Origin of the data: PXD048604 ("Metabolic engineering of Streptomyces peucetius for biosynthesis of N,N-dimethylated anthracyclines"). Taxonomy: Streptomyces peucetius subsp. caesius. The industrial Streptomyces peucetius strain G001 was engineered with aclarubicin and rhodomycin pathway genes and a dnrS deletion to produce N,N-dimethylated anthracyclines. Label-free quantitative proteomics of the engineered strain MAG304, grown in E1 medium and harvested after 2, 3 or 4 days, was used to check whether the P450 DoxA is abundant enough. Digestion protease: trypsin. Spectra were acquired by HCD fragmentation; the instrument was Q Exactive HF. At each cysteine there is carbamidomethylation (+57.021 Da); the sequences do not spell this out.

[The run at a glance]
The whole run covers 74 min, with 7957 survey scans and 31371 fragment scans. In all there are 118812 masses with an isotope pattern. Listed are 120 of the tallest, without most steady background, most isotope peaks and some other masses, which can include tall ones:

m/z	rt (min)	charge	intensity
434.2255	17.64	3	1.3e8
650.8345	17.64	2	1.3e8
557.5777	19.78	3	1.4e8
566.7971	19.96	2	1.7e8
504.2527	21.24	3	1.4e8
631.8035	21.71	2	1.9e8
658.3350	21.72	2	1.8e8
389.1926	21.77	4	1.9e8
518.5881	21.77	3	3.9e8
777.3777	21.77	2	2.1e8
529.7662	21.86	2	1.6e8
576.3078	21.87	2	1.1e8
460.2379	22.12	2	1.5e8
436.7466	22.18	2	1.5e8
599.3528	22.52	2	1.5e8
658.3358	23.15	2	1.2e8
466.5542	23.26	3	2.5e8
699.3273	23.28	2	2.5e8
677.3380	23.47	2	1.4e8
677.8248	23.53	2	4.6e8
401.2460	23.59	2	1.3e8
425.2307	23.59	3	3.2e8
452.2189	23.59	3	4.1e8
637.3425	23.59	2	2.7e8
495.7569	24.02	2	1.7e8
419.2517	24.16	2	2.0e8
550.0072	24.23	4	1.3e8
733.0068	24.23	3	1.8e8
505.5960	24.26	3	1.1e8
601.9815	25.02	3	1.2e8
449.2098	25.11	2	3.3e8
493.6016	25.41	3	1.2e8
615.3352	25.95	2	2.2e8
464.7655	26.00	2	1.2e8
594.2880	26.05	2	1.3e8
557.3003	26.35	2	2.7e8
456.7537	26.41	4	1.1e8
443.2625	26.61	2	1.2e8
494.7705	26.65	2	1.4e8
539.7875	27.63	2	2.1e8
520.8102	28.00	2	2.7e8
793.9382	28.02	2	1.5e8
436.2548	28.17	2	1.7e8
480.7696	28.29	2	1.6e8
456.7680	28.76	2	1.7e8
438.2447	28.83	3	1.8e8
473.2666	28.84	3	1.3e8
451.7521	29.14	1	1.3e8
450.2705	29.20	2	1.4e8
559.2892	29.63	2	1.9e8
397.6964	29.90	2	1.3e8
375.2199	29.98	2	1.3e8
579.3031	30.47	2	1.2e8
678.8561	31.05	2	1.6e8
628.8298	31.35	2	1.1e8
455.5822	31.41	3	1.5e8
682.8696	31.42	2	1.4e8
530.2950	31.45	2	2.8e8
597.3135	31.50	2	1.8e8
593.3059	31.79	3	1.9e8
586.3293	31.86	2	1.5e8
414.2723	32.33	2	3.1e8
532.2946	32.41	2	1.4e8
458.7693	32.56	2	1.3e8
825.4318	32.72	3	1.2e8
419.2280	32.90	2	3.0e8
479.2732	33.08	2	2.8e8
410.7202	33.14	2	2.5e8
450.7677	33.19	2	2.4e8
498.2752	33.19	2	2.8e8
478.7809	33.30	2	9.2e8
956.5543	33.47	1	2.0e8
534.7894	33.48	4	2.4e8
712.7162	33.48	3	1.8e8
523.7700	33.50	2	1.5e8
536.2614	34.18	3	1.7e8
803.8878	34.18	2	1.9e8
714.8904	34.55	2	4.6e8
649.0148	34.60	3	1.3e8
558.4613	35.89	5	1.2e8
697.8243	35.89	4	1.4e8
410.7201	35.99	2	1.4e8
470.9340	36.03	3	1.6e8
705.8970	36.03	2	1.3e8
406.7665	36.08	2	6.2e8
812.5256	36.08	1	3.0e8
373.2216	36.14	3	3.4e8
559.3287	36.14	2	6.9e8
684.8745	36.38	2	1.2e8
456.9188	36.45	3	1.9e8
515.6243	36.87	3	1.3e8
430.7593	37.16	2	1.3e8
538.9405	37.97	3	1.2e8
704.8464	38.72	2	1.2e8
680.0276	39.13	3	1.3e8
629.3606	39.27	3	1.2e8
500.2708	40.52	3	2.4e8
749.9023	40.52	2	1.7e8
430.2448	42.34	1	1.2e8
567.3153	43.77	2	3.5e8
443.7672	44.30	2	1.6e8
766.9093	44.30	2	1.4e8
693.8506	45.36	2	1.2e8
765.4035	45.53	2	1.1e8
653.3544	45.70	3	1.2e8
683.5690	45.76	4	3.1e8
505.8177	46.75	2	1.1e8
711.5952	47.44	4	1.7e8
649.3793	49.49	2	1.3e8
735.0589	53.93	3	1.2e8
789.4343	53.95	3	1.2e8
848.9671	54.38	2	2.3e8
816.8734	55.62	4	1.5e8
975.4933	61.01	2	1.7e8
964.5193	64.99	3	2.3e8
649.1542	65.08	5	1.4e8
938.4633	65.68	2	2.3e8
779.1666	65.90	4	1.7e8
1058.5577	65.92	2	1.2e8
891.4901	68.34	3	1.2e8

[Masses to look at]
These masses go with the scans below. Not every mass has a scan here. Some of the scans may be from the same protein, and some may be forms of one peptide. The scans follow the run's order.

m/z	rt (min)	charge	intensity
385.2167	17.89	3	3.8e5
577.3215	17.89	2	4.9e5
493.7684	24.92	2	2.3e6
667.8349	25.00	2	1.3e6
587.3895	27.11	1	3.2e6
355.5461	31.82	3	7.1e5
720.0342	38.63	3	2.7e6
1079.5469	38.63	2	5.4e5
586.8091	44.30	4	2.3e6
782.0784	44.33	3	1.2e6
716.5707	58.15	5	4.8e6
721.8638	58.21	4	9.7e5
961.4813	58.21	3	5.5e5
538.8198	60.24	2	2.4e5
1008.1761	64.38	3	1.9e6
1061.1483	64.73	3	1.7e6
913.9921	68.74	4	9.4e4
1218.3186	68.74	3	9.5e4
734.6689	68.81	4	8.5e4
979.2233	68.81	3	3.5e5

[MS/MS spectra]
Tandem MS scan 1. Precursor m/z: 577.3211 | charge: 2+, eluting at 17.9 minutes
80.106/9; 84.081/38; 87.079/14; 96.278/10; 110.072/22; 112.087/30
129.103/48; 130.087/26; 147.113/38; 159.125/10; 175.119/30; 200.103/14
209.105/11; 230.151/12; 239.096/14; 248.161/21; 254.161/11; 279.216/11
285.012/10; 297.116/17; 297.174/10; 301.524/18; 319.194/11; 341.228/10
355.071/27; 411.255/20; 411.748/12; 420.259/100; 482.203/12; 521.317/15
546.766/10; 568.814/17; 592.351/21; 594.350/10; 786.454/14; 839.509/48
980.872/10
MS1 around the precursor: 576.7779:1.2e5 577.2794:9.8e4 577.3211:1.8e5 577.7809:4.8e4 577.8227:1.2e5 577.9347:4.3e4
Peak labels:
y1 147.113
y2 248.161
y3 319.194
y8 839.509
y8++ 420.259
b2 200.103
y1-H2O 129.103
y1-NH3 130.087
y2-H2O 230.151
y8-H2O++ 411.255
y8-NH3++ 411.748
b3-H2O 297.116
int(PR) 254.161
int(PRPAV) 521.317
Imm-K-NH3 84.081
Imm-R-NH3 112.087
Peptide call: QADPRPAVATK
How sure: 90%

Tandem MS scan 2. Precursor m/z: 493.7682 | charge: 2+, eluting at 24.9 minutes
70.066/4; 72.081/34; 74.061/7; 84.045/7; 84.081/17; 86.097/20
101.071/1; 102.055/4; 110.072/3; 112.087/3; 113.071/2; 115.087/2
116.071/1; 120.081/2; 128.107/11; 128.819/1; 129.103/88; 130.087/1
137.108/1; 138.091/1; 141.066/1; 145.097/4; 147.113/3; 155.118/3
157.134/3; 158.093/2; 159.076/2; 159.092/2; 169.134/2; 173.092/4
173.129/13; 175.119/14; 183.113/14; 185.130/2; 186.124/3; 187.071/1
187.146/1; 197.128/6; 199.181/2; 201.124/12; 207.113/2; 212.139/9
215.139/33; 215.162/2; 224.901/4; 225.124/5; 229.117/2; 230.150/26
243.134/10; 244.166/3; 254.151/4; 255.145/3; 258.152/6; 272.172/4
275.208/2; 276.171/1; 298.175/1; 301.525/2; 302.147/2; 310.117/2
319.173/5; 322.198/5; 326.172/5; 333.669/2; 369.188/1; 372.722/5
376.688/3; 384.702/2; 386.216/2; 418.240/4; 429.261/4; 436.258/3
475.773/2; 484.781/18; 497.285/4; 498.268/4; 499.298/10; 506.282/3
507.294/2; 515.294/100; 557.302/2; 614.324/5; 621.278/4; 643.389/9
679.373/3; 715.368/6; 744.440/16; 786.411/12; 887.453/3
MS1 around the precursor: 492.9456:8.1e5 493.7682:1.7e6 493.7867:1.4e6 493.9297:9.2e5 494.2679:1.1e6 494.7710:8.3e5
Peak labels:
y1 175.119
y2 272.172
y3 386.216
y4 499.298
y5 614.324
y7 786.411
y8 887.453
b2 201.124
b7 715.368
y1-NH3 158.093
y2-NH3 255.145
y3-NH3 369.188
y7-H2O++ 384.702
b2-H2O 183.113
b3-H2O 254.151
a2 173.129
a3 244.166
Imm-P 70.066
Imm-V 72.081
Imm-T 74.061
Imm-L/I 86.097
Imm-R-NH3 112.087
Peptide call: VTATDLNPR
How sure: 99%
Protein: Methyltransferase (OGH68_20180, A0ABY6I9M4)

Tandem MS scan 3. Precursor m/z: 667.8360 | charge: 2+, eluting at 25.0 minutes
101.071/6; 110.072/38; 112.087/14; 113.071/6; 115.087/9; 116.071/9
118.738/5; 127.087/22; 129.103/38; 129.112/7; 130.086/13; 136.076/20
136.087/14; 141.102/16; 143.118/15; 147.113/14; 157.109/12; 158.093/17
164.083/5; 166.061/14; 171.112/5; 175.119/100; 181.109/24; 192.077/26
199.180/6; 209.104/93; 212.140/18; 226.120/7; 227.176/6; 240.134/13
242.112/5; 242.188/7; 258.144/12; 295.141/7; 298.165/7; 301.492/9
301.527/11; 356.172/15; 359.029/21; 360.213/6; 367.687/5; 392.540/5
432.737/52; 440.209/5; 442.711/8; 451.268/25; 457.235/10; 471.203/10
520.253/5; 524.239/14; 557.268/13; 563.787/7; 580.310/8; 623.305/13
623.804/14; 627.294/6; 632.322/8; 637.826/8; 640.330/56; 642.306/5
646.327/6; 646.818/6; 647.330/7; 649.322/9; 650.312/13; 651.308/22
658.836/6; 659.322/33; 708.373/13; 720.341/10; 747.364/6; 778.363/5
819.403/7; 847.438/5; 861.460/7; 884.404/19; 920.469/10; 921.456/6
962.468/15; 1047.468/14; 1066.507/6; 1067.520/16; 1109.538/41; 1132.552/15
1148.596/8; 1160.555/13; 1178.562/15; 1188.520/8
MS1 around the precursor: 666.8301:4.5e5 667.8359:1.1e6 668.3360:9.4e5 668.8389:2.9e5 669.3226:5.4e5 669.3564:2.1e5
Peak labels:
y1 175.119
y3 451.268
y4 580.310
y5 708.373
y6++ 432.737
y8++ 563.787
y9++ 632.322
b2 209.104
b3 356.172
b4 471.203
b5 627.294
b7 884.404
b7++ 442.711
b8 1047.468
b8++ 524.239
b9 1160.555
y1-H2O 157.109
y1-NH3 158.093
y6-NH3 847.438
y7-NH3 962.468
y8-NH3 1109.538
y9-H2O++ 623.305
y9-NH3++ 623.804
a2 181.109
a9 1132.552
precursor-H2O++ 658.836
precursor-NH3++ 659.322
Imm-Q 101.071
Imm-H 110.072
Imm-R-NH3 112.087
Imm-R 129.112
Imm-Y 136.076
Peptide call: AHFDRQEYLR
How sure: 99%
Protein: Methyltransferase (OGH68_20180, A0ABY6I9M4)

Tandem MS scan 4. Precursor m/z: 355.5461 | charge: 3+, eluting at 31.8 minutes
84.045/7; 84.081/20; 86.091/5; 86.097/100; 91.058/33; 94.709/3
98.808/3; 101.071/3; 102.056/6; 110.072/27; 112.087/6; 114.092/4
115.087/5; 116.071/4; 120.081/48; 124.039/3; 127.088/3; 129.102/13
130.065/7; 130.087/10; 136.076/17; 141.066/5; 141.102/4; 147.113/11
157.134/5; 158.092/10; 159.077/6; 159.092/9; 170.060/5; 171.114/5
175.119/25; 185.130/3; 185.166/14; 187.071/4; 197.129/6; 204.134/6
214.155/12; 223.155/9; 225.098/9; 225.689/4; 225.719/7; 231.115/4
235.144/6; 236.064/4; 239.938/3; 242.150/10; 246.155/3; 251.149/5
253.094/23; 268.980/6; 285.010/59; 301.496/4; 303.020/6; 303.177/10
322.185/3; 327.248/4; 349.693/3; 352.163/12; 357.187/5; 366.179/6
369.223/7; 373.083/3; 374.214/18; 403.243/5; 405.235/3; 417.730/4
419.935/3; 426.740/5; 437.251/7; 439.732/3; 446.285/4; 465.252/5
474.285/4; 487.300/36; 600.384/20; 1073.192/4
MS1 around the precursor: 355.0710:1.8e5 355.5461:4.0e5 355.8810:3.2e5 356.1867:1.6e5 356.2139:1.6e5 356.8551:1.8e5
Peak labels:
y1 175.119
y2 246.155
y3 303.177
y4 374.214
y5 487.300
y6 600.384
y7++ 369.223
y8++ 426.740
b4 465.252
y1-NH3 158.092
y4-NH3 357.187
y8-H2O++ 417.730
a2 185.166
a4 437.251
int(LAG) 242.150
int(VDH) 352.163
int(DHI) 366.179
Imm-L/I 86.097
Imm-H 110.072
Imm-R-NH3 112.087
Peptide call: LVDHILAGAR
How sure: 99%
Protein: Carminomycin 4-O-methyltransferase DnrK (dnrK, Q06528)

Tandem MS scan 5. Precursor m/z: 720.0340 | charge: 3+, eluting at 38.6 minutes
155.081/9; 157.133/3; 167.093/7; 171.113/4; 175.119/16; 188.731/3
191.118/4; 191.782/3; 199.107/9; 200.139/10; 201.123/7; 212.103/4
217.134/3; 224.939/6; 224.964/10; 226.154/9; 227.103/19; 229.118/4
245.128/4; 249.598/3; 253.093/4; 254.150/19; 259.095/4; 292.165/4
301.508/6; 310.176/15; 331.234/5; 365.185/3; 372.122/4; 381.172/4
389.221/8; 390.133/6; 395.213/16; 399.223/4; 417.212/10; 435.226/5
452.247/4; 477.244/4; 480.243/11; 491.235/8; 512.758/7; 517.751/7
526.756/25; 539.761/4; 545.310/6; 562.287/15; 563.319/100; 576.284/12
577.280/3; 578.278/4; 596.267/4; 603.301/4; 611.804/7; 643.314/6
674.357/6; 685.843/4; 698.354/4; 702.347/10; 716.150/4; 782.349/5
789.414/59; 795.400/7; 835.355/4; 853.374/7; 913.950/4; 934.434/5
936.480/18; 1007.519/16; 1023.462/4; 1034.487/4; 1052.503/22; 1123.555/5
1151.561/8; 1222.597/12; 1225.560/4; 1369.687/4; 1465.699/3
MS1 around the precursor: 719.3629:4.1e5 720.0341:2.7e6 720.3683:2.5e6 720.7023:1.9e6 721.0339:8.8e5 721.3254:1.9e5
Peak labels:
y2 310.176
y5 563.319
y7 789.414
y7++ 395.213
y8 936.480
y9 1007.519
b2 200.139
b7 795.400
b9++ 491.235
b10 1052.503
b10++ 526.756
b11 1151.561
b11++ 576.284
b12 1222.597
b12++ 611.804
b13 1369.687
y2-H2O 292.165
y6-H2O 674.357
b10-H2O 1034.487
b10-H2O++ 517.751
b12-NH3++ 603.301
int(PG) 155.081
int(AV) 171.113
int(PE-CO) 199.107
int(FP-CO) 217.134
int(PE) 227.103
int(FP) 245.128
int(HD) 253.093
int(PGV) 254.150
int(AVAF) 389.221
int(PGVY) 417.212
int(PEPGV) 480.243
Peptide call: AKELTHDGEAVAFPEPGVYK
How sure: 90%

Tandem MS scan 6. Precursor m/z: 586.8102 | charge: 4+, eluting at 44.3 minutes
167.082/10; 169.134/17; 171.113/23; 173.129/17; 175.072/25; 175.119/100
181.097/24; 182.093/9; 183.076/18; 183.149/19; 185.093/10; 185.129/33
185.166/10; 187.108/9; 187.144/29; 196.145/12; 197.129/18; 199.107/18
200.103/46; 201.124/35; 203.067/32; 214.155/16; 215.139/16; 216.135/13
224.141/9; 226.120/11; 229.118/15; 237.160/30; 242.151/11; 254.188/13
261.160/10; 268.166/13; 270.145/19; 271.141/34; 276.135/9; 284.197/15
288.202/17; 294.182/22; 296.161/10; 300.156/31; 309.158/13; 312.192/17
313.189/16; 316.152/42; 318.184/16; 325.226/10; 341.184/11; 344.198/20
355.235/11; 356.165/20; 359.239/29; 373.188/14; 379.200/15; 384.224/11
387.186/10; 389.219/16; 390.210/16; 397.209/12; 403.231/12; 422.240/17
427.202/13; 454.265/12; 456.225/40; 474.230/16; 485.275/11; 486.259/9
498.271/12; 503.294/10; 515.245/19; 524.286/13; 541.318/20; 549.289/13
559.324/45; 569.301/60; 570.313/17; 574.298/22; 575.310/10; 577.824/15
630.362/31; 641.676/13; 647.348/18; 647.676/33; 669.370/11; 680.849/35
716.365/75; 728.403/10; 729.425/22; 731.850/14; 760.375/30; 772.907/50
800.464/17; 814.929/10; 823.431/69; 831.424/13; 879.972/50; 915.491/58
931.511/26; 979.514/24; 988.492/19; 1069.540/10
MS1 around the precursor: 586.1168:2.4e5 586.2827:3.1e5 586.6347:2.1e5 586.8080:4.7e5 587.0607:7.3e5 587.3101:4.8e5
Peak labels:
y1 175.119
y3 403.231
y11++ 680.849
y12++ 716.365
y13++ 772.907
y14++ 823.431
y14+++ 549.289
y15++ 879.972
y16++ 915.491
y17++ 979.514
b2 203.067
b3 316.152
b4 387.186
b5 515.245
a2 175.072
int(IAG) 242.151
int(AQA) 271.141
int(DLA) 300.156
int(LAQ) 313.189
int(LAQA) 384.224
Peptide call: SDLAQALTIAGKQERETELDR
How sure: 99%

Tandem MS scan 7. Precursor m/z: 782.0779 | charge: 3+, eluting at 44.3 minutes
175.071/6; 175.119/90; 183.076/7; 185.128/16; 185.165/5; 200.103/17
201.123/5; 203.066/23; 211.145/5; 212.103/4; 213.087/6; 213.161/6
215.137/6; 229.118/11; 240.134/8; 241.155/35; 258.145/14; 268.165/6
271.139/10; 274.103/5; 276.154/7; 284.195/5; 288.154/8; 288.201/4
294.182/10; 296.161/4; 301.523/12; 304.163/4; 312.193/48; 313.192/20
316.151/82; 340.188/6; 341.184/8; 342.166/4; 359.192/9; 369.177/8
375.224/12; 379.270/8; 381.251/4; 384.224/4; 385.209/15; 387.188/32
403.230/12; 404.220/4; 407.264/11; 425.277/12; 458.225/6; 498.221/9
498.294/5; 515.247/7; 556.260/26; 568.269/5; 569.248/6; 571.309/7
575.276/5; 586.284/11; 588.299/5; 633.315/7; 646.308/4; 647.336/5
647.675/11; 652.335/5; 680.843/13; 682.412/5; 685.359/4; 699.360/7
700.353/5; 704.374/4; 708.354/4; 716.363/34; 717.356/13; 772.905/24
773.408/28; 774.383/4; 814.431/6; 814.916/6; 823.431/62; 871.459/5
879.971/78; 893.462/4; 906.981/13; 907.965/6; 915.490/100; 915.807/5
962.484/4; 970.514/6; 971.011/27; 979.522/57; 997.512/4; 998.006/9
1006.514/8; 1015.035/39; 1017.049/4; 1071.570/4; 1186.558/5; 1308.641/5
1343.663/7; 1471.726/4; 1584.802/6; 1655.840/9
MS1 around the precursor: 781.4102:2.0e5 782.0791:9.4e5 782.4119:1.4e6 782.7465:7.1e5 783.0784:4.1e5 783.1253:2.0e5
Same neutral mass as scan 6, in a different charge state and at about the same time. Recurring here: that scan's y3, y11++, y12++, y13++, y14++, y15++, y16++ and y17++.
Peak labels:
y1 175.119
y3 403.230
y5 633.315
y10++ 652.335
y11++ 680.843
y12++ 716.363
y13++ 772.905
y14++ 823.431
y15++ 879.971
y16++ 915.490
y17++ 979.522
y18++ 1015.035
y19++ 1071.570
b2 203.066
b3 316.151
b4 387.188
b5 515.247
b6 586.284
b17++ 906.981
y11-NH3 1343.663
y14-H2O++ 814.431
y14-NH3++ 814.916
y15-NH3++ 871.459
y17-H2O++ 970.514
y17-NH3++ 971.011
b4-H2O 369.177
b5-NH3 498.221
b6-H2O 568.269
a2 175.071
a3 288.154
a4 359.192
int(LA) 185.128
int(AQ) 200.103
int(DL-CO) 201.123
int(LT) 215.137
int(DL) 229.118
int(AQA) 271.139
int(LAQA) 384.224
y13++ isotope 773.408
Peptide call: SDLAQALTIAGKQERETELDR
How sure: 99%

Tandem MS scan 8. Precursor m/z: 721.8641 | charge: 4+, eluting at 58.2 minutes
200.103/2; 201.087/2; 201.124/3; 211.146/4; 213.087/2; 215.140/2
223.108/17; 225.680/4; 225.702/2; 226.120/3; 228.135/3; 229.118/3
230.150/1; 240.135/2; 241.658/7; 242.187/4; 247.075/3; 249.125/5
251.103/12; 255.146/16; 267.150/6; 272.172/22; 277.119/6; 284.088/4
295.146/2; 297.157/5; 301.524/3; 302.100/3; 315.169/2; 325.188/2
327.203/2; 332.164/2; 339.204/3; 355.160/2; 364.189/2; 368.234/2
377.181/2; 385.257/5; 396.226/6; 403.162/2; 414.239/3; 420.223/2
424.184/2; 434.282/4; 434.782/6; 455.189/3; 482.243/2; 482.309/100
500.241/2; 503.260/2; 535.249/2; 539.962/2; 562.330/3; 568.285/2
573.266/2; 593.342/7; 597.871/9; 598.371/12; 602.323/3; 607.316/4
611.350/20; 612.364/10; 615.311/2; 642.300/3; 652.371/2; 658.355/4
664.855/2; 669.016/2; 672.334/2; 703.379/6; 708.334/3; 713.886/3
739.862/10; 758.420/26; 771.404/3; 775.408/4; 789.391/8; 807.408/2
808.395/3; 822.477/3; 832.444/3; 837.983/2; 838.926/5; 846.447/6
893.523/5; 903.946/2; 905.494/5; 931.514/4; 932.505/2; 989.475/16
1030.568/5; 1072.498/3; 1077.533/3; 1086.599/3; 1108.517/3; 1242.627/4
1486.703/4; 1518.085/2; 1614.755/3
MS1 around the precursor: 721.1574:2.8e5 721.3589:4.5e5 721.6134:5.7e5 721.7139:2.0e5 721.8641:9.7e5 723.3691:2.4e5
Peak labels:
y2 272.172
y3 385.257
y4 482.309
y4++ 241.658
y5 611.350
y6 758.420
y7 905.494
y9 1077.533
b2 251.103
b3 364.189
b5 607.316
b10 1108.517
b13++ 739.862
b14++ 789.391
b15++ 838.926
b18++ 989.475
y2-NH3 255.146
y3-NH3 368.234
y5-H2O 593.342
a2 223.108
int(LS) 201.124
int(PL) 211.146
int(VE) 229.118
int(LK) 242.187
int(FE-CO) 249.125
int(FF-CO) 267.150
int(FE) 277.119
int(DEG-H2O) 284.088
int(FF) 295.146
int(DEG) 302.100
int(FFE) 424.184
Peptide call: SYLKDEGLSDRVDVVEGDFFEPLPR as its M+2 isotope
How sure: 99%
Protein: Carminomycin 4-O-methyltransferase DnrK (dnrK, Q06528)

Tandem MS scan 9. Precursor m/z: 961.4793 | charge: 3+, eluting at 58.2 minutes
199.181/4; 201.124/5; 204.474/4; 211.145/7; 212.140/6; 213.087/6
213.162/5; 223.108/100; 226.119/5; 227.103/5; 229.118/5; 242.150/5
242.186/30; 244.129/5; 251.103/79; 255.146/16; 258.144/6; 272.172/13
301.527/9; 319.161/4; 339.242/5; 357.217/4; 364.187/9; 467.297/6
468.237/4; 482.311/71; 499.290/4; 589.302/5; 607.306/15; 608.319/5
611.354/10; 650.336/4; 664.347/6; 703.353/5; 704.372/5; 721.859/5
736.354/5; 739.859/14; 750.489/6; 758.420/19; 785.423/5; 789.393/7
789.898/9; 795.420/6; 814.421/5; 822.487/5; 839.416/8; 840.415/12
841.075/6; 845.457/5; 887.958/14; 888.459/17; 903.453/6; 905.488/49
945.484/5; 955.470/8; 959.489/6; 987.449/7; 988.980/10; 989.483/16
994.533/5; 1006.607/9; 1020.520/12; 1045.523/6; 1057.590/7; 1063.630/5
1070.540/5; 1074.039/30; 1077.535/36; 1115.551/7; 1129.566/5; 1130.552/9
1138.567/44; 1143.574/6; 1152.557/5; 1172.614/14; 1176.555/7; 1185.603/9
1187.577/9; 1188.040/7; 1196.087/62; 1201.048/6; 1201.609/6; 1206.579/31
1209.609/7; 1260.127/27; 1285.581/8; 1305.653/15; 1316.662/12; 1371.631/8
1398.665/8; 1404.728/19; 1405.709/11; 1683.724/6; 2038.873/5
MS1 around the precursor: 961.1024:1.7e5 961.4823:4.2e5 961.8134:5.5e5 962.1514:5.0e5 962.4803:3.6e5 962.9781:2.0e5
Peak labels:
y2 272.172
y4 482.311
y5 611.354
y6 758.420
y7 905.488
y8 1020.520
y9 1077.535
y10 1206.579
y11 1305.653
y12 1404.728
y15++ 887.958
y16++ 945.484
y17++ 988.980
y18++ 1045.523
y19++ 1074.039
y20++ 1138.567
y21++ 1196.087
y22++ 1260.127
y22+++ 840.415
y23++ 1316.662
b2 251.103
b3 364.187
b5 607.306
b6 736.354
b13++ 739.859
b14++ 789.393
b16++ 903.453
b18++ 989.483
b21++ 1201.048
y2-NH3 255.146
y20-H2O++ 1129.566
y21-NH3++ 1187.577
b5-H2O 589.302
b8-H2O 888.459
a2 223.108
precursor-H2O+++ 955.470
int(LS) 201.124
int(PL) 211.145
int(EP) 227.103
int(VE) 229.118
int(LK) 242.186
int(KD) 244.129
int(GLS) 258.144
b14++ isotope 789.898
Peptide call: SYLKDEGLSDRVDVVEGDFFEPLPR
How sure: 99%
Protein: Carminomycin 4-O-methyltransferase DnrK (dnrK, Q06528)

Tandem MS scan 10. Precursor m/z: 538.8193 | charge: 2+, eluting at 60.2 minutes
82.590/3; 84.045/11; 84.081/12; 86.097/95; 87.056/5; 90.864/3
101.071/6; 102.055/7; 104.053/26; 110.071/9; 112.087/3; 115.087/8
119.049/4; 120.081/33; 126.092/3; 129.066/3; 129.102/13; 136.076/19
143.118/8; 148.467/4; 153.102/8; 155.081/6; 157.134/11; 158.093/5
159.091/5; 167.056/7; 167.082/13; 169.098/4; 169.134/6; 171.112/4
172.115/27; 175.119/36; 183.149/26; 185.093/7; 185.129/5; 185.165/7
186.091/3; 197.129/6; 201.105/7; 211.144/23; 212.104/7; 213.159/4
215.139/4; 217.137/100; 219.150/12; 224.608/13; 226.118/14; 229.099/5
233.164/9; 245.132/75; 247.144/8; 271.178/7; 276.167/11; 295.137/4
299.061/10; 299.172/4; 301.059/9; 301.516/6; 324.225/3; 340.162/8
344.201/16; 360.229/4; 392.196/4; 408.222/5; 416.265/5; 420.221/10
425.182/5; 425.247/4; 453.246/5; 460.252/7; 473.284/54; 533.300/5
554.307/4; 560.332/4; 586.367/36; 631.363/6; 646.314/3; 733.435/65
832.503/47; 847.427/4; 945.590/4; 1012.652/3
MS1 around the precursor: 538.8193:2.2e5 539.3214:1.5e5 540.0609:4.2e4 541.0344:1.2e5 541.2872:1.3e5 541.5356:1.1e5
Peak labels:
y1 175.119
y4 416.265
y5 473.284
y6 586.367
y7 733.435
y8 832.503
y9 945.590
b2 245.132
b3 344.201
y1-NH3 158.093
y2-NH3 271.178
a2 217.137
int(GA-CO) 101.071
int(GA) 129.066
int(LG-CO) 143.118
int(AL-CO) 157.134
int(LG) 171.112
int(AL) 185.129
int(LV-CO) 185.165
int(LV) 213.159
int(VF-CO) 219.150
int(VF) 247.144
int(LGGA) 299.172
int(LVF) 360.229
Imm-L/I 86.097
Imm-M 104.053
Imm-R-NH3 112.087
Imm-F 120.081
Peptide call: MLVFLGGALR
How sure: 99%
Protein: Carminomycin 4-O-methyltransferase DnrK (dnrK, Q06528)

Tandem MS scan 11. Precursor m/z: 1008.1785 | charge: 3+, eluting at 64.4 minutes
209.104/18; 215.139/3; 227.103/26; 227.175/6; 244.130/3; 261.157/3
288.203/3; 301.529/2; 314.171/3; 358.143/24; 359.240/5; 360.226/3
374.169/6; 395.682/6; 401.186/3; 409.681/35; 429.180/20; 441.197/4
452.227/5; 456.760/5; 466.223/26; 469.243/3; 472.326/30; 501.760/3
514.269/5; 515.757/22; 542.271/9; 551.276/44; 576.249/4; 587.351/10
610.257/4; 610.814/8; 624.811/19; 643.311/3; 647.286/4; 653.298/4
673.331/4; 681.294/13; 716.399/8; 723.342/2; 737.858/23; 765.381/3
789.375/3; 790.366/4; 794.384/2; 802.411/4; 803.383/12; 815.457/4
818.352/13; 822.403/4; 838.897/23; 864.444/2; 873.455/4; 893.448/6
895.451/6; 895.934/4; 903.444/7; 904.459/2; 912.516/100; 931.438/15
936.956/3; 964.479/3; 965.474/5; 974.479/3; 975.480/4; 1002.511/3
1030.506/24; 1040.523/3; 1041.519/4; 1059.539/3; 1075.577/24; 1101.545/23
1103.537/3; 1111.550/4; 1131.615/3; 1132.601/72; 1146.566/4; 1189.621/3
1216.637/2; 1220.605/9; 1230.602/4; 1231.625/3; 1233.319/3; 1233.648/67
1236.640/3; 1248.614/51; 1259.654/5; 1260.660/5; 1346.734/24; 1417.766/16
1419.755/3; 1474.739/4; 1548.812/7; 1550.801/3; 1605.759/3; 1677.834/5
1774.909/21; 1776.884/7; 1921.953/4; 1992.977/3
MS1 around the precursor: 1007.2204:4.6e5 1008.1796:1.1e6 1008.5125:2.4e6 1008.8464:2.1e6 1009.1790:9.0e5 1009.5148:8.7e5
Peak labels:
y2 288.203
y3 359.240
y4 472.326
y5 587.351
y6 716.399
y7 815.457
y8 912.516
y8++ 456.760
y9 1075.577
y10 1132.601
y11 1233.648
y12 1346.734
y13 1417.766
y14 1548.812
y16 1774.909
b6 610.257
b7 681.294
b8 818.352
b8++ 409.681
b9 931.438
b9++ 466.223
b10 1030.506
b10++ 515.757
b11 1101.545
b11++ 551.276
b12 1248.614
b12++ 624.811
b13++ 673.331
b14++ 737.858
b15 1605.759
b15++ 803.383
b16++ 838.897
b19++ 974.479
b11-H2O++ 542.271
b12-H2O 1230.602
b18-H2O++ 936.956
b19-H2O++ 965.474
a7 653.298
a9 903.444
a10 1002.511
int(AH) 209.104
int(LT) 215.139
int(PE) 227.103
int(PEM) 358.143
int(FPE) 374.169
int(PEMA) 429.180
int(PVED) 441.197
int(PEMALT) 643.311
Peptide call: HSAEQGAHLVAFPEMALTGYPVEDLALR
How sure: 98%
Likely interfering peptide: STFNNTIVSITDPTGNVISWASAGHVGFK, charge 3, m/z 1007.51; its peaks: y9 873.455, b9 964.479, y10 1059.539, y11 1146.566, y12 1259.654

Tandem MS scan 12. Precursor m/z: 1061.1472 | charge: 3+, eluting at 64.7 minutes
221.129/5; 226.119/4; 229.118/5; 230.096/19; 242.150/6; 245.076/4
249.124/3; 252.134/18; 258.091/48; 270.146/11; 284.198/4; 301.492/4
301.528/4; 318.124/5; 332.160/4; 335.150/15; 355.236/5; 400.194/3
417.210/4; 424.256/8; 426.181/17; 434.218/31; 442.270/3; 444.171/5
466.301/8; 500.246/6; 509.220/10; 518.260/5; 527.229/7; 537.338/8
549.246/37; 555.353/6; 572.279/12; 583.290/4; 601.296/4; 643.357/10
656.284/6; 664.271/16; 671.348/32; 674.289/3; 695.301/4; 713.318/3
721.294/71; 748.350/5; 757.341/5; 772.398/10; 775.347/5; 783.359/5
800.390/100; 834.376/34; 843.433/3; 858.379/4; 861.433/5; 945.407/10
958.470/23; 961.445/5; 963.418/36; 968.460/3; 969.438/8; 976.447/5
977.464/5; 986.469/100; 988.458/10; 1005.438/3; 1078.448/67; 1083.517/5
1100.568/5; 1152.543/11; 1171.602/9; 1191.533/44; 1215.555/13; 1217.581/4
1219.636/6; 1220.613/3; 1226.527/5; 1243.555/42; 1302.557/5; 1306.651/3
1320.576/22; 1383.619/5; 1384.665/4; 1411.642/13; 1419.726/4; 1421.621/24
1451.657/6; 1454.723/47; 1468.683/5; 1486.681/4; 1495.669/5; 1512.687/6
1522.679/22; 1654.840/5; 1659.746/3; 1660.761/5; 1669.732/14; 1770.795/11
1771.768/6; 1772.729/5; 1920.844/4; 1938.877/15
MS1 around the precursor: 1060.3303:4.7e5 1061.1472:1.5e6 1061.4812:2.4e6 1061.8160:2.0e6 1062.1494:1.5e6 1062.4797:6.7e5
Peak labels:
y2 335.150
y3 434.218
y4 549.246
y5 664.271
y6 721.294
y7 834.376
y8 963.418
y9 1078.448
y10 1191.533
y11 1320.576
y12 1421.621
y13 1522.679
y14 1669.732
y15 1770.795
y17 1938.877
b3 400.194
b5 572.279
b6 671.348
b7 800.390
b8 986.469
b9 1083.517
b10 1243.555
b12 1411.642
b13 1512.687
b14 1659.746
y2-NH3 318.124
y8-H2O 945.407
y11-H2O 1302.557
b7-NH3 783.359
b8-H2O 968.460
b8-NH3 969.438
b10-NH3 1226.527
b13-NH3 1495.669
a7 772.398
a8 958.470
a10 1215.555
int(TF-CO) 221.129
int(VE) 229.118
int(PC-CO) 230.096
int(DE) 245.076
int(TF) 249.124
int(PAT-H2O) 252.134
int(PC) 258.091
int(PAT) 270.146
int(PCPA) 426.181
int(WPC) 444.171
int(PATFT) 518.260
int(PCPAT) 527.229
b14 isotope 1660.761
Peptide call: NRETAVEWPCPATFTTEIDELGDDVCR
How sure: 99%

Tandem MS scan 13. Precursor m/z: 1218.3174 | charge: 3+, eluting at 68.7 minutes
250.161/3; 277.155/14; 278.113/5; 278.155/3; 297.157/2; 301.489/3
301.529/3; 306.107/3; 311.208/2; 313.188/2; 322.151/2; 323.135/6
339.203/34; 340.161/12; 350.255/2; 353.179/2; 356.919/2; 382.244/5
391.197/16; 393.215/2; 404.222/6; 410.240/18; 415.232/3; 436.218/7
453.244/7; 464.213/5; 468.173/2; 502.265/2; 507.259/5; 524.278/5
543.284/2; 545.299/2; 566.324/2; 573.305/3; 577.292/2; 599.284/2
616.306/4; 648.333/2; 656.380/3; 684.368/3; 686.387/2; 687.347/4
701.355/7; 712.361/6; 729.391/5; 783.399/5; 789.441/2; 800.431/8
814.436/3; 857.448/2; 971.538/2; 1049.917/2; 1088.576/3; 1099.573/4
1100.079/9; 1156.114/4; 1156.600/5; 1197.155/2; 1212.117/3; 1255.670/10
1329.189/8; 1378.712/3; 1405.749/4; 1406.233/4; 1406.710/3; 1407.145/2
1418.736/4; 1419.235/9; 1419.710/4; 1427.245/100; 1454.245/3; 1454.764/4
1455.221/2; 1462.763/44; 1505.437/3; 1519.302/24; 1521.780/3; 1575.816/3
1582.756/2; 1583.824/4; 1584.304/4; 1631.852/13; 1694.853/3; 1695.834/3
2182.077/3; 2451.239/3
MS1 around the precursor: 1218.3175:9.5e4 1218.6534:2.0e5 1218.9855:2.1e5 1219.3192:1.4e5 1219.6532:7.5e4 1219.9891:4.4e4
Peak labels:
y3 404.222
y6 701.355
y7 814.436
y19++ 1099.573
y20++ 1156.114
y22++ 1255.670
y23++ 1329.189
y24++ 1378.712
y25++ 1427.245
y26++ 1462.763
y27++ 1519.302
y29++ 1631.852
b2 277.155
b3 391.197
b5 616.306
b6 729.391
b7 800.431
y10-H2O 1156.600
y14-NH3 1694.853
y25-NH3++ 1418.736
y26-NH3++ 1454.245
b5-NH3 599.284
b6-NH3 712.361
b7-NH3 783.399
int(NY) 278.113
int(QLA) 313.188
int(PQL) 339.203
int(NPQ) 340.161
int(PQLA) 410.240
int(APVF) 415.232
int(LNPQ) 453.244
y19++ isotope 1100.079
y25-NH3++ isotope 1419.235
Peptide call: YLNPQLAPVFAQLSTAQVLFNYFGRLPAEQTR
How sure: 90%

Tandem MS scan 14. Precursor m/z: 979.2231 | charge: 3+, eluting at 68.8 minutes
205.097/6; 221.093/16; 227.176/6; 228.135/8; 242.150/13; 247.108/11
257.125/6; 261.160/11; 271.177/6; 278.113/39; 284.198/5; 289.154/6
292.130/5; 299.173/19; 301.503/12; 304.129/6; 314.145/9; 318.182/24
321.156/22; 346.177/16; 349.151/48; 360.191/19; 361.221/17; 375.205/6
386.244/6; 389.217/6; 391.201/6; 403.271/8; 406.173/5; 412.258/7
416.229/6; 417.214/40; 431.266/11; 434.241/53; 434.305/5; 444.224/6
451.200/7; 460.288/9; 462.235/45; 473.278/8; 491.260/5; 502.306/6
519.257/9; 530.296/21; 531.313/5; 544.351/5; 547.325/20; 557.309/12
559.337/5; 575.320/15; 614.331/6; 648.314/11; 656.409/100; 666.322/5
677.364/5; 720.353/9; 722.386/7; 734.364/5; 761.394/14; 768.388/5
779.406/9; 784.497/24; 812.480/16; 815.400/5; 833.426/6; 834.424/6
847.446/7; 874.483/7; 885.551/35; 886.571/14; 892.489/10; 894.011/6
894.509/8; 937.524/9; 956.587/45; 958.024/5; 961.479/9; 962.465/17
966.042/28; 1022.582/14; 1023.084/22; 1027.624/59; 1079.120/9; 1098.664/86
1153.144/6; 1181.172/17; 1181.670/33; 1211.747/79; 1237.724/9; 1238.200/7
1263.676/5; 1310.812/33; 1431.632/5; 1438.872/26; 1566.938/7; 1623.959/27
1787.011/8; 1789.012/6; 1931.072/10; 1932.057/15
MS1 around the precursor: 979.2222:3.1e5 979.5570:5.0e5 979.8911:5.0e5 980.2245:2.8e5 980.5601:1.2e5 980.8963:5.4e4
Peak labels:
y3 361.221
y4 460.288
y6 656.409
y7 784.497
y8 885.551
y9 956.587
y10 1027.624
y11 1098.664
y12 1211.747
y13 1310.812
y14 1438.872
y15 1566.938
y16 1623.959
y16++ 812.480
y17 1787.011
y17++ 894.011
y18++ 937.524
y19 1931.072
y19++ 966.042
y20++ 1022.582
y21++ 1079.120
y23++ 1181.172
y24++ 1237.724
b2 221.093
b3 278.113
b4 349.151
b5 462.235
b6 575.320
b8 779.406
b9 892.489
y5-H2O++ 271.177
b5-H2O 444.224
b6-H2O 557.309
b7-H2O 614.331
b8-H2O 761.394
b9-H2O 874.483
a4 321.156
a5 434.241
a6 547.325
int(GF) 205.097
int(LI) 227.176
int(QV) 228.135
int(GAL) 242.150
int(QQ) 257.125
int(FL) 261.160
int(LIG) 284.198
int(YGA) 292.130
int(GQQ) 314.145
int(IGF) 318.182
int(QVIA) 412.258
int(LIGF) 431.266
y17++ isotope 894.509
y20++ isotope 1023.084
y23++ isotope 1181.670
Peptide call: GYGALIGFLLGSYGQQVIAAATKPVVSVR
How sure: 99%

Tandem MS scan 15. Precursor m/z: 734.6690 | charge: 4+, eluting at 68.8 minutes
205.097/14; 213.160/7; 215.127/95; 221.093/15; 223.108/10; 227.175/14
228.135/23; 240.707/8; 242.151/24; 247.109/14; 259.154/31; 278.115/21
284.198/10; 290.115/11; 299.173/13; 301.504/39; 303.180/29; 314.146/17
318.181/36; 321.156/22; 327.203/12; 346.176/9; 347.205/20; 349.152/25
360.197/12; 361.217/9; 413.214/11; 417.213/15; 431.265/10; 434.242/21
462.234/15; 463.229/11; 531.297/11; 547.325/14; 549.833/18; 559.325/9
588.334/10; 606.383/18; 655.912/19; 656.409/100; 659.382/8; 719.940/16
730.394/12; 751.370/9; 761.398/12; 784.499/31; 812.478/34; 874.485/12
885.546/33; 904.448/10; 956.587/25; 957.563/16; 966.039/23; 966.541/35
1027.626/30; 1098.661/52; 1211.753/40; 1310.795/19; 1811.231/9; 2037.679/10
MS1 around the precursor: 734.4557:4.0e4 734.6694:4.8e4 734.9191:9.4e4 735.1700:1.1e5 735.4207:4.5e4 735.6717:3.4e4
The same neutral mass as scan 14, in a different charge state and at about the same time. The peaks in common include that scan's y8, y9, y10, y11, y12, y13, y16++ and y19++.
Peak labels:
y3 361.217
y6 656.409
y7 784.499
y8 885.546
y9 956.587
y10 1027.626
y11 1098.661
y11++ 549.833
y12 1211.753
y12++ 606.383
y13 1310.795
y13++ 655.912
y14++ 719.940
y16++ 812.478
y19++ 966.039
b2 221.093
b3 278.115
b4 349.152
b5 462.234
b8-H2O 761.398
b9-H2O 874.485
a4 321.156
a5 434.242
int(GF) 205.097
int(VI) 213.160
int(LI) 227.175
int(QV) 228.135
int(GAL) 242.151
int(LIG) 284.198
int(GQQ) 314.146
int(IGF) 318.181
int(TKP) 327.203
int(GQQV) 413.214
int(LIGF) 431.265
y19++ isotope 966.541
Peptide call: GYGALIGFLLGSYGQQVIAAATKPVVSVR
How sure: 99%

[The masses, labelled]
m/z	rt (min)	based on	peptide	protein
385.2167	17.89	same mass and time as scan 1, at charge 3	QADPRPAVATK	-
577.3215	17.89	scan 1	QADPRPAVATK	-
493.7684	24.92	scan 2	VTATDLNPR	Methyltransferase (A0ABY6I9M4)
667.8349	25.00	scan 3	AHFDRQEYLR	Methyltransferase (A0ABY6I9M4)
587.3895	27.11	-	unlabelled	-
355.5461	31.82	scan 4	LVDHILAGAR	dnrK
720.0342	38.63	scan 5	AKELTHDGEAVAFPEPGVYK	-
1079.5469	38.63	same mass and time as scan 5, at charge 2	AKELTHDGEAVAFPEPGVYK	-
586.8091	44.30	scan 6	SDLAQALTIAGKQERETELDR	-
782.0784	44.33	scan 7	SDLAQALTIAGKQERETELDR	-
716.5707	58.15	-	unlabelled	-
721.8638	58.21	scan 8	SYLKDEGLSDRVDVVEGDFFEPLPR as its M+2 isotope	dnrK
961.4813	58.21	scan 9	SYLKDEGLSDRVDVVEGDFFEPLPR	dnrK
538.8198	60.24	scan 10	MLVFLGGALR	dnrK
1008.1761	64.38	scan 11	HSAEQGAHLVAFPEMALTGYPVEDLALR	-
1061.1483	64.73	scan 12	NRETAVEWPCPATFTTEIDELGDDVCR	-
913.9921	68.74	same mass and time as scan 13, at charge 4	YLNPQLAPVFAQLSTAQVLFNYFGRLPAEQTR	-
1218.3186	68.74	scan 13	YLNPQLAPVFAQLSTAQVLFNYFGRLPAEQTR	-
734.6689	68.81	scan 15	GYGALIGFLLGSYGQQVIAAATKPVVSVR	-
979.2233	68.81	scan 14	GYGALIGFLLGSYGQQVIAAATKPVVSVR	-

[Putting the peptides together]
- Scans 2 and 3: 2 peptides of Methyltransferase (OGH68_20180, A0ABY6I9M4). These scans cover residues 183-191 and 385-394 of its 499 residues.
- Scans 4, 8, 9 and 10: 3 peptides of Carminomycin 4-O-methyltransferase DnrK (dnrK, Q06528). These scans cover residues 40-49, 220-244 and 304-313 of its 356 residues.